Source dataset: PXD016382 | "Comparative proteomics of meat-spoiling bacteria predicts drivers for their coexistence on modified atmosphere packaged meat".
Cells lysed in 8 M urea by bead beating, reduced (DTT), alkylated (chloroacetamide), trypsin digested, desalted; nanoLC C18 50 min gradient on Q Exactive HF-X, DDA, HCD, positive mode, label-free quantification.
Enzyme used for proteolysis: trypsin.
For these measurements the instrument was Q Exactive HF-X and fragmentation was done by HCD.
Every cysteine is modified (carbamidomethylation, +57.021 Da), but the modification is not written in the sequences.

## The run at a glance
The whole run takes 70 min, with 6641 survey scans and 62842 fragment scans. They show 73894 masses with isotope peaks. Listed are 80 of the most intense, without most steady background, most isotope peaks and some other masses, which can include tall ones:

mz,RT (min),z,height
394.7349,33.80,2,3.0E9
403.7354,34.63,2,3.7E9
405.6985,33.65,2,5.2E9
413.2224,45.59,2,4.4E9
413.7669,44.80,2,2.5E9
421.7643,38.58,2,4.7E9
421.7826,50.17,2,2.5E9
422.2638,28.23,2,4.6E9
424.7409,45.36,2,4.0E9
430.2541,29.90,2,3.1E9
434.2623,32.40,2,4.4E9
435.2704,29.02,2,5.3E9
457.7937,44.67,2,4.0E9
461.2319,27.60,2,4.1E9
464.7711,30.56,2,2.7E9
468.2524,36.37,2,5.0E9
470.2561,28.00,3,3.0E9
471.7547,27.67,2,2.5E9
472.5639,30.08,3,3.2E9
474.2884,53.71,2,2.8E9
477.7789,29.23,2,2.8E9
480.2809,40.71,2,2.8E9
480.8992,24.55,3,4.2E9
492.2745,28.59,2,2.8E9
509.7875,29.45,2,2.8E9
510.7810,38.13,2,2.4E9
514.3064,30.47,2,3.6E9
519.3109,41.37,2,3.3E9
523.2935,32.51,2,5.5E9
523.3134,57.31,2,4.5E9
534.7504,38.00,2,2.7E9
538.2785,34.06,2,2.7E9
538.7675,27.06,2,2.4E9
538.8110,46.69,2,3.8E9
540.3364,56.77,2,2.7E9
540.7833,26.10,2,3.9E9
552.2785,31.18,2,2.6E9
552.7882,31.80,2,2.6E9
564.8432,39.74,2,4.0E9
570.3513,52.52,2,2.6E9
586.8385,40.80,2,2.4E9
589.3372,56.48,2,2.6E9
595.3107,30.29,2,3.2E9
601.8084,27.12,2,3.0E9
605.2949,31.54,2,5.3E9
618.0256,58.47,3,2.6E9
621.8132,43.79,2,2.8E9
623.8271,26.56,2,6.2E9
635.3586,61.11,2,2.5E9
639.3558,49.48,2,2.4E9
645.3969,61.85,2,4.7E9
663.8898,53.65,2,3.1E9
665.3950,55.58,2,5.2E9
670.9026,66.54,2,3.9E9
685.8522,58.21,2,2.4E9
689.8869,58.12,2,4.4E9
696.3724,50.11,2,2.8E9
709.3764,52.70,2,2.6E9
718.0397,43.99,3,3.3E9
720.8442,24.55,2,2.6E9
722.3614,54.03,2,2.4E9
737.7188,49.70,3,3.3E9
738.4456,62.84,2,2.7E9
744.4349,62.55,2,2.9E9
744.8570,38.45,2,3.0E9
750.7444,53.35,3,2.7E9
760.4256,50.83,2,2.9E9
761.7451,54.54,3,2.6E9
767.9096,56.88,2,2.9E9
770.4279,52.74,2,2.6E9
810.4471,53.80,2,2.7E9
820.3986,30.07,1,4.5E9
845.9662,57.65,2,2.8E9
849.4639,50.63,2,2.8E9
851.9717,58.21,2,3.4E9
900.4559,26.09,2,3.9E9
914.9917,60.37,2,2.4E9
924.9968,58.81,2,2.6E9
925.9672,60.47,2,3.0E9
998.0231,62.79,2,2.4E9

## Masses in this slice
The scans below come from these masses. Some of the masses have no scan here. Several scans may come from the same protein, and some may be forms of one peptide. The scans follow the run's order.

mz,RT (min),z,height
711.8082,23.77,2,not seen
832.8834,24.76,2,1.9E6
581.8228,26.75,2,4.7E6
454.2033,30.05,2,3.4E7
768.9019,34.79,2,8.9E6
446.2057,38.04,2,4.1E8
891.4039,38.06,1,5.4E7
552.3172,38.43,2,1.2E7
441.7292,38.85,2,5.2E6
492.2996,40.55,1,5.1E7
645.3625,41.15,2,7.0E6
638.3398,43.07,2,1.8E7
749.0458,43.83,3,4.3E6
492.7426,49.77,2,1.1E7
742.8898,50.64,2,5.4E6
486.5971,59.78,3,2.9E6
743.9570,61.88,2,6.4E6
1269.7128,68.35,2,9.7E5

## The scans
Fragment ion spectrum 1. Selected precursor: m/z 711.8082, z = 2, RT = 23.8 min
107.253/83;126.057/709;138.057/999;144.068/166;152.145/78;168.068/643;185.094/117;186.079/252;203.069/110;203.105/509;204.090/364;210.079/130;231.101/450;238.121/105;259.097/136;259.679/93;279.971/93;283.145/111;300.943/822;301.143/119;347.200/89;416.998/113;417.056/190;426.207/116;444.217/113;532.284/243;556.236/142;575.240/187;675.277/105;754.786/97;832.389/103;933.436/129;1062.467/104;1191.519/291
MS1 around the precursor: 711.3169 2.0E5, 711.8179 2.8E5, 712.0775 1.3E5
What it could be: unidentified

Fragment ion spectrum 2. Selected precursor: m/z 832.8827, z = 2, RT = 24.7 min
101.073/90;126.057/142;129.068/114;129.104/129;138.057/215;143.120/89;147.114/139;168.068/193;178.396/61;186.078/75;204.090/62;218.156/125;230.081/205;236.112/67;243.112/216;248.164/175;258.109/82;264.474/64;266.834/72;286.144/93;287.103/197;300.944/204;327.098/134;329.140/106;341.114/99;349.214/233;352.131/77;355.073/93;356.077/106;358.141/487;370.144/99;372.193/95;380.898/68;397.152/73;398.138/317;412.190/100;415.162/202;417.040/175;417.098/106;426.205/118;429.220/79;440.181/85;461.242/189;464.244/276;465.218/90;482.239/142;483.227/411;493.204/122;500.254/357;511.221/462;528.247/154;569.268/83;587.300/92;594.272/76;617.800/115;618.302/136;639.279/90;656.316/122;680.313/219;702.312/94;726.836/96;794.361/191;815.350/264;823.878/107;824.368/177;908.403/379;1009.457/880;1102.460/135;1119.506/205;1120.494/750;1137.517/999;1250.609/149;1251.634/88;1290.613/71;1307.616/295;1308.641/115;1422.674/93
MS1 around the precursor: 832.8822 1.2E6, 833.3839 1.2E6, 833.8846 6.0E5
What it could be: {"AGNDGIQTNNSEDTTK": "near certain"}
From: Carbohydrate-binding domain-containing protein (RAK27_15525, A0AAW9K636)
Annotation:
101.073: a2
129.068: b2
129.104: y1-H2O
147.114: y1
230.081: int(ND)
243.112: b3
248.164: y2
286.144: int(DGI)
287.103: int(GND)
341.114: b4-NH3
349.214: y3
358.141: b4
397.152: b5-H2O
398.138: b5-NH3
415.162: b5
464.244: y4
500.254: a6
511.221: b6-NH3
528.247: b6
569.268: y10^2
639.279: b7-NH3
656.316: b7
680.313: y6
794.361: y7
823.878: prec-H2O^2
824.368: prec-NH3^2
908.403: y8
1009.457: y9
1119.506: y10-H2O
1120.494: y10-NH3
1137.517: y10
1250.609: y11
1290.613: y12-NH3
1307.616: y12
1422.674: y13

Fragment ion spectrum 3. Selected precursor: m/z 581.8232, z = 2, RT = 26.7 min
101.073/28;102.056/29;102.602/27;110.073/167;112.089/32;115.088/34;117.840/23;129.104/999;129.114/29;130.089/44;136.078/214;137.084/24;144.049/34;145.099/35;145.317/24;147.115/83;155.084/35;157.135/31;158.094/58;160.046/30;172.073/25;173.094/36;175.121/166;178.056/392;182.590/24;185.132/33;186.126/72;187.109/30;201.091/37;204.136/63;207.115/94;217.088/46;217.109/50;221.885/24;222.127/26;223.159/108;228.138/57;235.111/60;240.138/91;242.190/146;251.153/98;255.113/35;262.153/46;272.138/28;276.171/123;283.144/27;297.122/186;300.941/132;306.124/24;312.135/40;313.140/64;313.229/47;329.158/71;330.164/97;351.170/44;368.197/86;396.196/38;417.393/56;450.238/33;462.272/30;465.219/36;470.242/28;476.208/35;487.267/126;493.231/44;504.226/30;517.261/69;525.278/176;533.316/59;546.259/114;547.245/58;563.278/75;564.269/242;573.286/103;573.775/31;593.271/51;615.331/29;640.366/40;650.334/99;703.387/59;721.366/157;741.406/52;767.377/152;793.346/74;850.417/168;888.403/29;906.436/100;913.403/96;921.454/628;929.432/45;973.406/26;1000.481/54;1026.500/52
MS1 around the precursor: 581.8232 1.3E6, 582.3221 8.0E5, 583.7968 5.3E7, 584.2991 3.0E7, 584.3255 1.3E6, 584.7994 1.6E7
What it could be: {"LKAEAYPNTR": "near certain"}
From: NAD(P)-dependent oxidoreductase (RAK27_09395, A0AAW9K634)
Annotation:
102.056: immonium E
112.089: immonium R-NH3
129.114: immonium R
136.078: immonium Y
158.094: y1-NH3
175.121: y1
242.190: b2
276.171: y2
313.229: b3
470.242: y4-NH3
487.267: y4
525.278: y9^2
650.334: y5
721.366: y6
850.417: y7
921.454: y8

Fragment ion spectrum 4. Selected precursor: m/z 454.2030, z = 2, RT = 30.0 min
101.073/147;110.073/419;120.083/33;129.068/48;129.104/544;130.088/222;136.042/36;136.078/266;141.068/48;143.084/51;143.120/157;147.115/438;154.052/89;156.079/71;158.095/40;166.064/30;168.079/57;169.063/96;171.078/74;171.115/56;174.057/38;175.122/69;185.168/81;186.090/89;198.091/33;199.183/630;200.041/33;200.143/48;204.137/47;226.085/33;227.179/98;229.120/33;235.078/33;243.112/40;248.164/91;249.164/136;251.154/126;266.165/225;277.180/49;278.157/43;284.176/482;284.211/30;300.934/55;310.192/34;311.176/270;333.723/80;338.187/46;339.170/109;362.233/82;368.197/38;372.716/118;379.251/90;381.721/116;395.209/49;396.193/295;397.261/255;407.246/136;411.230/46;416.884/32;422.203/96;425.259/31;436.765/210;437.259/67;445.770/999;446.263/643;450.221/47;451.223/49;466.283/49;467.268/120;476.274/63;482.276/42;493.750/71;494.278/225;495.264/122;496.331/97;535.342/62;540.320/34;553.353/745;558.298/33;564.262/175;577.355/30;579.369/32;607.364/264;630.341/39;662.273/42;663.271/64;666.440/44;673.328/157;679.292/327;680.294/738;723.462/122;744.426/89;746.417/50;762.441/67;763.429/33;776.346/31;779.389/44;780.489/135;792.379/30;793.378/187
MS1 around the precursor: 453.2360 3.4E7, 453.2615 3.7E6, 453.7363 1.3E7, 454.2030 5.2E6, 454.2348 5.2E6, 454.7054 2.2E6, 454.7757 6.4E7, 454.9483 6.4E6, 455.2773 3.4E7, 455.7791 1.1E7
What it could be: {"SM[Oxidation]DFYTK": "very likely"}
From: Aldoketomutase (RAK27_08450, A0AAW9JYW8)
Annotation:
120.083: immonium F
129.104: y1-H2O
130.088: y1-NH3
136.078: immonium Y
147.115: y1
171.078: b2-CH4SO
235.078: b2
248.164: y2
411.230: y3
422.203: prec-CH4SO^2
558.298: y4
673.328: y5

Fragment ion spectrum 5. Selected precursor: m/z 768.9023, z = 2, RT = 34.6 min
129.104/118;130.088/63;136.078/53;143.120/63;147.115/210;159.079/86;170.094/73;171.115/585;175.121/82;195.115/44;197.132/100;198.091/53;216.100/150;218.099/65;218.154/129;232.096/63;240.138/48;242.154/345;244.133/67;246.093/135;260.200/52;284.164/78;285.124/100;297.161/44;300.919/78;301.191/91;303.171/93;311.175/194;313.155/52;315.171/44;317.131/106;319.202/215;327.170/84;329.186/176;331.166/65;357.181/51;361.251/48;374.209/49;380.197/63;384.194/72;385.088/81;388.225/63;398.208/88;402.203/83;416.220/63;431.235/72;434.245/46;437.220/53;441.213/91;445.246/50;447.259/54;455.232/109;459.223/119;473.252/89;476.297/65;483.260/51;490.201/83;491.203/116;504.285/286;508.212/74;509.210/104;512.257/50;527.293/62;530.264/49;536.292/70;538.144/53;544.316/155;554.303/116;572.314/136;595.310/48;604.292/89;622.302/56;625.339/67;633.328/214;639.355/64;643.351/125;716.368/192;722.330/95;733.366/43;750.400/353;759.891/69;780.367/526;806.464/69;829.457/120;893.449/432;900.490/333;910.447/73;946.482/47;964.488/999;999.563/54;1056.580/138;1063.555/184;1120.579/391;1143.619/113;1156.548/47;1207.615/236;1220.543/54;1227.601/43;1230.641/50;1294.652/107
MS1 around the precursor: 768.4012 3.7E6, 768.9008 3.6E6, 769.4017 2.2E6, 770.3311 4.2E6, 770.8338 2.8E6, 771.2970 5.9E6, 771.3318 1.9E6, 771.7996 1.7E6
What it could be: no confident match

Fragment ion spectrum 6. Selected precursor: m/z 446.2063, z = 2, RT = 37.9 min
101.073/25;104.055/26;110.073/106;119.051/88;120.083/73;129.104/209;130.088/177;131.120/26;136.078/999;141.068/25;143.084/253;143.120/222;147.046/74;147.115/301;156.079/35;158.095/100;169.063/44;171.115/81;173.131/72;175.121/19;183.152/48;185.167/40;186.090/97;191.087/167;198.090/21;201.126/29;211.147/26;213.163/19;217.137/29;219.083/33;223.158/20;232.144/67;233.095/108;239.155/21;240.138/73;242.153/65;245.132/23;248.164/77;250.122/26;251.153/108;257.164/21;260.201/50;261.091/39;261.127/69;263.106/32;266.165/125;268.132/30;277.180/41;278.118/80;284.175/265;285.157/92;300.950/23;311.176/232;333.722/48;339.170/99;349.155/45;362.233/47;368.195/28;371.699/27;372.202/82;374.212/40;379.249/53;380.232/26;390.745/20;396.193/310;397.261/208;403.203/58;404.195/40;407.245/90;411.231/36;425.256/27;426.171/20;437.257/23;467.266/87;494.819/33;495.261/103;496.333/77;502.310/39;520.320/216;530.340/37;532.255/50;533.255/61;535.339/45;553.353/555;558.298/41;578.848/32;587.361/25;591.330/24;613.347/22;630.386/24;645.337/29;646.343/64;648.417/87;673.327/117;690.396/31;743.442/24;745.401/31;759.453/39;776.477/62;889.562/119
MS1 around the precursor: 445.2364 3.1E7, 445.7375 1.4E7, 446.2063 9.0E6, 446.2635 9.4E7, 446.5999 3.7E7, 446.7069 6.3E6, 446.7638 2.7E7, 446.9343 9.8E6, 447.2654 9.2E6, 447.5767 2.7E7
Relative to scan 4, the neutral mass is about 15.99 Da lighter. The peaks in common include scan 4's y1, y2, y3, y4 and y5. Shifted by that mass: scan 4's b2 to 219.083.
What it could be: {"SMDFYTK": "near certain"}
From: Aldoketomutase (RAK27_08450, A0AAW9JYW8)
Annotation:
104.055: immonium M
120.083: immonium F
129.104: y1-H2O
130.088: y1-NH3
136.078: immonium Y
147.115: y1
191.087: a2
219.083: b2
248.164: y2
411.231: y3
426.171: int(DFY)
558.298: y4
673.327: y5
Probable co-eluting peptide: YNAVLQKPYIK, charge 3, m/z 446.26; its peaks: y2 260.201, b2 278.118, b3 349.155, y4 520.320, y5 648.417, y6 776.477, y7 889.562

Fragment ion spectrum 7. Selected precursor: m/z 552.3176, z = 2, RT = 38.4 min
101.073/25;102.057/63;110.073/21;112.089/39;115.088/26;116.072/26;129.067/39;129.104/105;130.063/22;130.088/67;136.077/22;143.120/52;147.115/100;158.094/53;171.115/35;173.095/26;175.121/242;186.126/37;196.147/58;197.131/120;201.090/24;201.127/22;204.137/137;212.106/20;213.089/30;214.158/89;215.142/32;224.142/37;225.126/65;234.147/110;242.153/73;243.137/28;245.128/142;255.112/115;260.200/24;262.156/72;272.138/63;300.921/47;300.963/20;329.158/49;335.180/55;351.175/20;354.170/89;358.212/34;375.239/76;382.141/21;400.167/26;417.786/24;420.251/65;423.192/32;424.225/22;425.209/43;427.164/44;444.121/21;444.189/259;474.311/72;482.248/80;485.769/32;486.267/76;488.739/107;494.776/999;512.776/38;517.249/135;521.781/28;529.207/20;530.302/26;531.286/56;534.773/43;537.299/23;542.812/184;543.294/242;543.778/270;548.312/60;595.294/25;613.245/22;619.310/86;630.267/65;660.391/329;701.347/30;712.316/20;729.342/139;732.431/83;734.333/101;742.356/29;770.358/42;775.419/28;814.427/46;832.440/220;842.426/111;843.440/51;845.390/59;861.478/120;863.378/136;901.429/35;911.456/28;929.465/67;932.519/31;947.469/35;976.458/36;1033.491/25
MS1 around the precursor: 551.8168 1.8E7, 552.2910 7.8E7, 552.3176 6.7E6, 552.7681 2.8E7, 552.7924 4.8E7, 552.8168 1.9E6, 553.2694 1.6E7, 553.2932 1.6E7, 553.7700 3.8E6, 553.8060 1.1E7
What it could be: {"QLEALQSVSK as its M+1 isotope": "very likely"}
Annotation:
101.073: a1
102.057: immonium E
129.104: y1-H2O
130.088: y1-NH3
147.115: y1
214.158: a2
224.142: b2-H2O
225.126: b2-NH3
234.147: y2
242.153: b2
354.170: b3-NH3
358.212: y7-NH3^2
420.251: y4
424.225: b4-H2O
425.209: b4-NH3
530.302: y5-H2O
531.286: y5-NH3
542.812: prec-H2O^2
548.312: y5
732.431: y7
861.478: y8
Probable co-eluting peptide: DRGDWVISR, charge 2, m/z 552.29; its peaks: y1 175.121, y2 262.156, b2 272.138, b3 329.158, y3 375.239, b4 444.189, y4 474.311, b5 630.267, y5 660.391, b6 729.342, y6 775.419, y7 832.440, b7 842.426, b8 929.465

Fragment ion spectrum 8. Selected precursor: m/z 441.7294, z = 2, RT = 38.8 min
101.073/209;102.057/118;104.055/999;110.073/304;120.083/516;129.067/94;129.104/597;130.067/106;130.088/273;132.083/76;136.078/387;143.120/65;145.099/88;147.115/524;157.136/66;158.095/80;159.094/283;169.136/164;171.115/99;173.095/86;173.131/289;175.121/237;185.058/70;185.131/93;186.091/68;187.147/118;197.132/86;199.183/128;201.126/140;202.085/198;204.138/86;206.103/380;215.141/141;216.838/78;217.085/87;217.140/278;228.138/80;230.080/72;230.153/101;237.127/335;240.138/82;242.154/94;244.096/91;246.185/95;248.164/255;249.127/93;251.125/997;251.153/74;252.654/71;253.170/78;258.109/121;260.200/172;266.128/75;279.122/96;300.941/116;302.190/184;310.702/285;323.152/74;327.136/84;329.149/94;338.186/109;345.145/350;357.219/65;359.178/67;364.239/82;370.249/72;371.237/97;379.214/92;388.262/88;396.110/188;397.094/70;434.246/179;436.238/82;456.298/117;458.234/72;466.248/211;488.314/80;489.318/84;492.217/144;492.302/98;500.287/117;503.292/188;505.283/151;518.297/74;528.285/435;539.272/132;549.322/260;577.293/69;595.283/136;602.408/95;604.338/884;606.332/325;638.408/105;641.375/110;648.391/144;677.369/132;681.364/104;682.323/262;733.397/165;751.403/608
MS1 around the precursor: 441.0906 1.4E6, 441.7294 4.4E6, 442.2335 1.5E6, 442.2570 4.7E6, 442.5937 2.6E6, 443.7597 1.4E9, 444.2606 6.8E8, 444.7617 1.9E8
What it could be: {"MFTDQIK": "near certain"}
From: NAD(P)-dependent oxidoreductase (RAK27_09395, A0AAW9K634)
Annotation:
101.073: immonium Q
104.055: immonium M
120.083: immonium F
129.104: y1-H2O
130.088: y1-NH3
147.115: y1
251.125: a2
260.200: y2
279.122: b2
327.136: int(TDQ-H2O)
345.145: int(TDQ)
370.249: y3-H2O
371.237: y3-NH3
388.262: y3
458.234: int(TDQI)
492.217: int(FTDQ)
503.292: y4
604.338: y5
733.397: y6-H2O
751.403: y6
Probable co-eluting peptide: LLHGQVATAWTK, charge 3, m/z 442.26; its peaks: y2 248.164, b3 364.239, y3 434.246, y4 505.283, b5 549.322, y5 606.332, b6 648.391, y6 677.369

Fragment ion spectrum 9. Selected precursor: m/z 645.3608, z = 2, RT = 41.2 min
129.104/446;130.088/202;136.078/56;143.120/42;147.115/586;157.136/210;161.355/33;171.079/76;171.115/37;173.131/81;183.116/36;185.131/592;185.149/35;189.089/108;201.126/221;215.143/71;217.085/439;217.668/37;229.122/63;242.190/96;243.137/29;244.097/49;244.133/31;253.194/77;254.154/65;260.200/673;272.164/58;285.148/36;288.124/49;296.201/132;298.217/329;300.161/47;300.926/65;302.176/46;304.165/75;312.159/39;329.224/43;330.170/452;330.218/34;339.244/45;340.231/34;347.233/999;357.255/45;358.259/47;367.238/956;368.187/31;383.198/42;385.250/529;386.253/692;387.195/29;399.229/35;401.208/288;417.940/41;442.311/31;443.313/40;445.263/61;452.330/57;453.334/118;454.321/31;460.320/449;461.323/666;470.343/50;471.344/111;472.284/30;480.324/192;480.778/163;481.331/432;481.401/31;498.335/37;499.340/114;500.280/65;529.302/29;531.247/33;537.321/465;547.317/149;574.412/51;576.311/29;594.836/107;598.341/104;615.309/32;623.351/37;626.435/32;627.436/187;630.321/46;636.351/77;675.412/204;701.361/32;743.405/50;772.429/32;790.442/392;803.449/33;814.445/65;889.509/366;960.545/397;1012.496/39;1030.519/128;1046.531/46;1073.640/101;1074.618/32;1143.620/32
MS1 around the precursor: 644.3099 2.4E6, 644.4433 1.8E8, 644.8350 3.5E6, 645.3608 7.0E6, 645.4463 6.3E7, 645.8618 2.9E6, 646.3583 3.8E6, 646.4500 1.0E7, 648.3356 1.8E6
What it could be: unknown

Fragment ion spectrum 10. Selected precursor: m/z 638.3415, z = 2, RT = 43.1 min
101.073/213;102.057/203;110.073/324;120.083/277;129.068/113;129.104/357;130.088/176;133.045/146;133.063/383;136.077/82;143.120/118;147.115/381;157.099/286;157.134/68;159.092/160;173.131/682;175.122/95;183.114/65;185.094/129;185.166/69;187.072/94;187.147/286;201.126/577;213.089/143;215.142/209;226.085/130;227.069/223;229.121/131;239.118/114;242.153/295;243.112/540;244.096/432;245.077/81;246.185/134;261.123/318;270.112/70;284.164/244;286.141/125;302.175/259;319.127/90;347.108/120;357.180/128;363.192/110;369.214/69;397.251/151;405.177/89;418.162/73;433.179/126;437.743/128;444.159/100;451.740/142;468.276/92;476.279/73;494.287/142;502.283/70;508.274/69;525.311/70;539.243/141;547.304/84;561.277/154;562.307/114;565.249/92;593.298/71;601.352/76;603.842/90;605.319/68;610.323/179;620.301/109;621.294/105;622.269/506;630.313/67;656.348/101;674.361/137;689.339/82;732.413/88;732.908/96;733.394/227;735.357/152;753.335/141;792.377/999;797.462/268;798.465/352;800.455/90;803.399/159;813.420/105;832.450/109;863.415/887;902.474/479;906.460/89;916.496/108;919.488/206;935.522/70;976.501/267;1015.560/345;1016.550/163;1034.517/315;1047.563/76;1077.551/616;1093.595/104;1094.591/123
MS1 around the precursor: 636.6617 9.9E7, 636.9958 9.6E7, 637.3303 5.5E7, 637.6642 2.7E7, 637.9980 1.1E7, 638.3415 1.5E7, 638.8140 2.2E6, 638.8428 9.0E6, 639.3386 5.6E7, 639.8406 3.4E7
What it could be: {"PDGYKIEVIQN": "near certain"}
From: Aldoketomutase (RAK27_08450, A0AAW9JYW8)
Annotation:
101.073: immonium Q
102.057: immonium E
133.063: y1
136.077: immonium Y
185.094: a2
213.089: b2
243.112: y2-H2O
244.096: y2-NH3
261.123: y2
270.112: b3
357.180: y3-NH3
433.179: b4
451.740: b8^2
561.277: b5
656.348: b6-H2O
674.361: b6
803.399: b7
902.474: b8
1015.560: b9

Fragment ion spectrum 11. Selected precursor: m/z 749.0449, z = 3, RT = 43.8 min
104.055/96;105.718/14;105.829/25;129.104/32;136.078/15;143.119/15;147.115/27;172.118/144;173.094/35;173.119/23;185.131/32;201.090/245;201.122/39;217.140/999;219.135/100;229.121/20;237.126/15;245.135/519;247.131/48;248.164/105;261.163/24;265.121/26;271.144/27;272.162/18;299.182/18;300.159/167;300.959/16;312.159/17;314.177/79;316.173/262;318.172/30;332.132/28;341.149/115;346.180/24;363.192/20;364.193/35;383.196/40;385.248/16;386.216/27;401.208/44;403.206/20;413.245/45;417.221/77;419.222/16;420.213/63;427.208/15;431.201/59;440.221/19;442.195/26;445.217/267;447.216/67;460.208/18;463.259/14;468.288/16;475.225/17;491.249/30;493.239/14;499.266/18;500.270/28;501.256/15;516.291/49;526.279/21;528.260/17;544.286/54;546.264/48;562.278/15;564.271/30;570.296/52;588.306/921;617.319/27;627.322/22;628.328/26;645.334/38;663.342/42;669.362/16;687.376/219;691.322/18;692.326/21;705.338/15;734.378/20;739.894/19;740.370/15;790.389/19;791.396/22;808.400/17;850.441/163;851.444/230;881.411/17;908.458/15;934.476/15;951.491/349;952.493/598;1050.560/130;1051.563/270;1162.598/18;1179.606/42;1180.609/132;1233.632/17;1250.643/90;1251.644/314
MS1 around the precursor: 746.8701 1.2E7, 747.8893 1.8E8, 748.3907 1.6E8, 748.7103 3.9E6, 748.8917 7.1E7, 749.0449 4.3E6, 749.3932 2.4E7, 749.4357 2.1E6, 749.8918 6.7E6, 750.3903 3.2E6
What it could be: none found

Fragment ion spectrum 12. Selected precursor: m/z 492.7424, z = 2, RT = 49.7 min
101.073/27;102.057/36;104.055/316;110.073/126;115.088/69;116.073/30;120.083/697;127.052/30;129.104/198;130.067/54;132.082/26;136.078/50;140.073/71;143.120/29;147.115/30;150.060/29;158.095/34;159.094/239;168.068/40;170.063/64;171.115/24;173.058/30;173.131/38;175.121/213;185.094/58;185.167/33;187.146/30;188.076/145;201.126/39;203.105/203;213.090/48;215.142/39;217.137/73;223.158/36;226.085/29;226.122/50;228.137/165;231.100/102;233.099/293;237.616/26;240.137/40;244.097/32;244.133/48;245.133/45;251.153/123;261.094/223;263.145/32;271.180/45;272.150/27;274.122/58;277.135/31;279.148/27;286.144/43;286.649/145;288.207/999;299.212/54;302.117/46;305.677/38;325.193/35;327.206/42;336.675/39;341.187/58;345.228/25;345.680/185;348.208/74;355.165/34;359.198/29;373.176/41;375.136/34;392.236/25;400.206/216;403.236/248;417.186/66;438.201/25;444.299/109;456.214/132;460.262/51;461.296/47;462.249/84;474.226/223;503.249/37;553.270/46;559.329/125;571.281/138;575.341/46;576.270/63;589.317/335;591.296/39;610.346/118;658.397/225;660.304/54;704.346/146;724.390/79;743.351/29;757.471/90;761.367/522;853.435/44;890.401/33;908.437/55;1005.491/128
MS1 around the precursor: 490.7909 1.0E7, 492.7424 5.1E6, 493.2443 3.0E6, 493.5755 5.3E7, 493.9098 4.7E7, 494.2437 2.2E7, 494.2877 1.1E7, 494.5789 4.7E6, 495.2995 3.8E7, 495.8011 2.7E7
What it could be: unassigned

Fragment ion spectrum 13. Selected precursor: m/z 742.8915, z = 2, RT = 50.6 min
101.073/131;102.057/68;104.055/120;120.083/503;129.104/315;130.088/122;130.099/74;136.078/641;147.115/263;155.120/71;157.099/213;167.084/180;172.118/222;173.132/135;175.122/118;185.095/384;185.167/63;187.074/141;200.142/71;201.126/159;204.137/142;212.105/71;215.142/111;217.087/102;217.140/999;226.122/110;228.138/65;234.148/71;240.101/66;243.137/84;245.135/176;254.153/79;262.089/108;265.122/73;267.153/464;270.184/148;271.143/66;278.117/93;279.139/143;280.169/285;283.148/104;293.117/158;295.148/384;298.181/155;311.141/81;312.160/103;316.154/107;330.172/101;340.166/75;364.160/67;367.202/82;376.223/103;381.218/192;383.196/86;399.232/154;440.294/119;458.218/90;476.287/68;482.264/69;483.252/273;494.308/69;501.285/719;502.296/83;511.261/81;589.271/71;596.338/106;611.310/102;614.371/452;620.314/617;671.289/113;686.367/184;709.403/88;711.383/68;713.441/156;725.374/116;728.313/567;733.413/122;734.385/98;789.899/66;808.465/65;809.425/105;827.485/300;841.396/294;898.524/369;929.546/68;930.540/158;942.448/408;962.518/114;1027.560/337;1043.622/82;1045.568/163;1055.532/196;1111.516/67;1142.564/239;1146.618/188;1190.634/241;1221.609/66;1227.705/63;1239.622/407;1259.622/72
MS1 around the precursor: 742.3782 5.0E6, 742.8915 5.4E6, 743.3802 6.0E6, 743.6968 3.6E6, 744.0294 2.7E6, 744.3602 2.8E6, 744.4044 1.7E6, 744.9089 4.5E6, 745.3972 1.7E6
What it could be: {"FFYEANVLPTQR": "near certain"}
From: NAD(P)-dependent oxidoreductase (RAK27_09395, A0AAW9K634)
Annotation:
101.073: immonium Q
102.057: immonium E
120.083: immonium F
136.078: immonium Y
175.122: y1
267.153: a2
295.148: b2
458.218: b3
501.285: y4
614.371: y5
713.441: y6
827.485: y7
898.524: y8
1027.560: y9
1190.634: y10

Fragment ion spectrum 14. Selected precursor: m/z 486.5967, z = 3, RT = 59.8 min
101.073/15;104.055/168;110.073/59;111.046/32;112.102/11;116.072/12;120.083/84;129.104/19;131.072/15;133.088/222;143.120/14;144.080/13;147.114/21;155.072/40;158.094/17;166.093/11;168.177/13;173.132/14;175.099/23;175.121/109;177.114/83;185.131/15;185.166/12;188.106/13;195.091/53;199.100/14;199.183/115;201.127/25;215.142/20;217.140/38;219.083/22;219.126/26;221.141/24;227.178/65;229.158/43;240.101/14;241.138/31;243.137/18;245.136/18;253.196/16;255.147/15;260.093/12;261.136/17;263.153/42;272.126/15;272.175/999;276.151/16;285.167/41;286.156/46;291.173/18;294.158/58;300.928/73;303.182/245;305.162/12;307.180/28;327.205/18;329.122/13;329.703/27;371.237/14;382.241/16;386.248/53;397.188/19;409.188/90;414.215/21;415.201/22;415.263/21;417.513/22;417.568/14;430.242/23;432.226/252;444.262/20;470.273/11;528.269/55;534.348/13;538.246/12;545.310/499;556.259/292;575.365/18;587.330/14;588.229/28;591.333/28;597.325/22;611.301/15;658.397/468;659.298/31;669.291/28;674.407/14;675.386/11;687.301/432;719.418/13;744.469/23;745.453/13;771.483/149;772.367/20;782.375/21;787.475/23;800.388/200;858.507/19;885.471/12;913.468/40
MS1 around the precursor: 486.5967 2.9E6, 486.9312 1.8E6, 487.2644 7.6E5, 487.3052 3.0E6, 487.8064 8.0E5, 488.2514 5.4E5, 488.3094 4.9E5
What it could be: {"DNAELEKLIQER": "long shot"}
Annotation:
101.073: immonium Q
158.094: y1-NH3
175.121: y1
286.156: y2-H2O
329.703: y5^2
414.215: y3-H2O
415.201: y3-NH3
432.226: y3
545.310: y4
658.397: y5
782.375: b7-H2O
800.388: b7
913.468: b8

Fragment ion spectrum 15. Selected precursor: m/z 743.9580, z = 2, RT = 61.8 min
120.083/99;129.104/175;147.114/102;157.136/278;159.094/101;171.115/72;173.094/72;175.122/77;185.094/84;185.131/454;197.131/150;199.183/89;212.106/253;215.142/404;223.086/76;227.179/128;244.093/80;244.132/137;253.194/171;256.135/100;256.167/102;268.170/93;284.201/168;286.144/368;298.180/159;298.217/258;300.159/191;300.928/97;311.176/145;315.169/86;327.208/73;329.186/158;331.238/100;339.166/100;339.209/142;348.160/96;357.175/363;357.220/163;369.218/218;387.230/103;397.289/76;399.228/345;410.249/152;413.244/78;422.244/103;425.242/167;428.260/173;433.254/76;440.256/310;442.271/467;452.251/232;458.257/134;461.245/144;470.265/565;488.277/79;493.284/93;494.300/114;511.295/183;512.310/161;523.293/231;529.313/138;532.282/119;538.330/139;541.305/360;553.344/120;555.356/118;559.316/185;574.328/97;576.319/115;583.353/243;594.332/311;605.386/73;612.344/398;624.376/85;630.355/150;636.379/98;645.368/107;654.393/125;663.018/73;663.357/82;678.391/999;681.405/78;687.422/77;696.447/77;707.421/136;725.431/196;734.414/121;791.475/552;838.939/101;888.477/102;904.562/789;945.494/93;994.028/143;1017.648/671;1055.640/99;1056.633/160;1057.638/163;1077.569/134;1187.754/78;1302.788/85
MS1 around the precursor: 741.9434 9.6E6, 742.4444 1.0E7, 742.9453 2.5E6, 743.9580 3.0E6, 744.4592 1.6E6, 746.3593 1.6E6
What it could be: {"LADGLIILPSYLAK": "near certain"}
From: RNA polymerase recycling motor HelD (helD, A0AAW9JSN7)
Annotation:
129.104: y1-H2O
147.114: y1
157.136: a2
185.131: b2
284.201: int(GLI)
286.144: int(DGL)
298.180: int(LPS)
300.159: b3
331.238: y3
348.160: int(PSY)
399.228: int(DGLI)
442.271: a5
452.251: b5-H2O
461.245: int(LPSY)
470.265: b5
494.300: y4
532.282: int(PSYLA)
555.356: a6
583.353: b6
678.391: y6
791.475: y7
904.562: y8
1017.648: y9
1187.754: y11
1302.788: y12

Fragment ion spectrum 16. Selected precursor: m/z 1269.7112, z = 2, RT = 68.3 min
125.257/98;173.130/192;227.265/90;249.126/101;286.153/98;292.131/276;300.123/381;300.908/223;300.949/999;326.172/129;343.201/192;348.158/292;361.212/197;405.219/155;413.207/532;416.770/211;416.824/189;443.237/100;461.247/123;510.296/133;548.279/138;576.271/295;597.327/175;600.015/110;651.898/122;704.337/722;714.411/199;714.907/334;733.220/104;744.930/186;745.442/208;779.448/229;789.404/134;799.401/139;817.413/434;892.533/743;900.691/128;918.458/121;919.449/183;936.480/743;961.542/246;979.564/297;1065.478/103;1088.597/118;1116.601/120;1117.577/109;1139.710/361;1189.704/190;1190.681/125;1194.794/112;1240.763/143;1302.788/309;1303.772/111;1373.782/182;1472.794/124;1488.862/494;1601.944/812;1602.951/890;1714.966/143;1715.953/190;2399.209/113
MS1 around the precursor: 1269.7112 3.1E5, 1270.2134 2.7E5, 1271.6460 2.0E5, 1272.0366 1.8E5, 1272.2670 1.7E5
What it could be: {"LIVTSHGAISPLLADIPSDLYQLT as its M+1 isotope": "very likely"}
From: RNA polymerase recycling motor HelD (helD, A0AAW9JSN7)
Annotation:
300.123: int(PSD)
326.172: int(DIP)
343.201: y3-H2O
361.212: y3
405.219: int(LYQ)
413.207: int(DIPS)
510.296: int(PLLAD)
576.271: int(PSDLY)
651.898: b13^2
744.930: b15^2
779.448: b8
892.533: b9
918.458: y8-H2O
919.449: y8-NH3
936.480: y8
979.564: b10
1189.704: b12
1302.788: b13
1488.862: b15
1601.944: b16
1602.951: b16 M+1

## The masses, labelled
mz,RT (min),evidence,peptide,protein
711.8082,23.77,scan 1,unknown,-
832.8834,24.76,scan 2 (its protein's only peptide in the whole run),AGNDGIQTNNSEDTTK,Carbohydrate-binding domain-containing protein (A0AAW9K636) (rests on one peptide)
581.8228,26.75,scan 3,LKAEAYPNTR,NAD(P)-dependent oxidoreductase (A0AAW9K634)
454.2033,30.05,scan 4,SM[Oxidation]DFYTK,Aldoketomutase (A0AAW9JYW8)
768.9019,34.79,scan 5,unknown,-
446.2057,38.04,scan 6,SMDFYTK,Aldoketomutase (A0AAW9JYW8)
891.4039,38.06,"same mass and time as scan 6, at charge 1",SMDFYTK,Aldoketomutase (A0AAW9JYW8)
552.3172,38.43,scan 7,QLEALQSVSK as its M+1 isotope,-
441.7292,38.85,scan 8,MFTDQIK,NAD(P)-dependent oxidoreductase (A0AAW9K634)
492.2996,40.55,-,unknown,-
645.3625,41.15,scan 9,unknown,-
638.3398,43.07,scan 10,PDGYKIEVIQN,Aldoketomutase (A0AAW9JYW8)
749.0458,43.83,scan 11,unknown,-
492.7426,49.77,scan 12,unknown,-
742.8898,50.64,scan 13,FFYEANVLPTQR,NAD(P)-dependent oxidoreductase (A0AAW9K634)
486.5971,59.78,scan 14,DNAELEKLIQER (only a guess),-
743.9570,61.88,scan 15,LADGLIILPSYLAK,helD
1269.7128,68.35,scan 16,LIVTSHGAISPLLADIPSDLYQLT as its M+1 isotope,helD

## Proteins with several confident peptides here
- Scans 3, 8 and 13: 3 peptides of NAD(P)-dependent oxidoreductase (RAK27_09395, A0AAW9K634). These scans cover residues 91-102, 134-143 and 181-187 of its 323 residues.
- Scans 4, 6 and 10: 2 peptides of Aldoketomutase (RAK27_08450, A0AAW9JYW8). These scans cover residues 18-24 and 116-126 of its 126 residues.
- Scans 15 and 16: 2 peptides of RNA polymerase recycling motor HelD (helD, A0AAW9JSN7). These scans cover residues 690-703 and 740-763 of its 763 residues.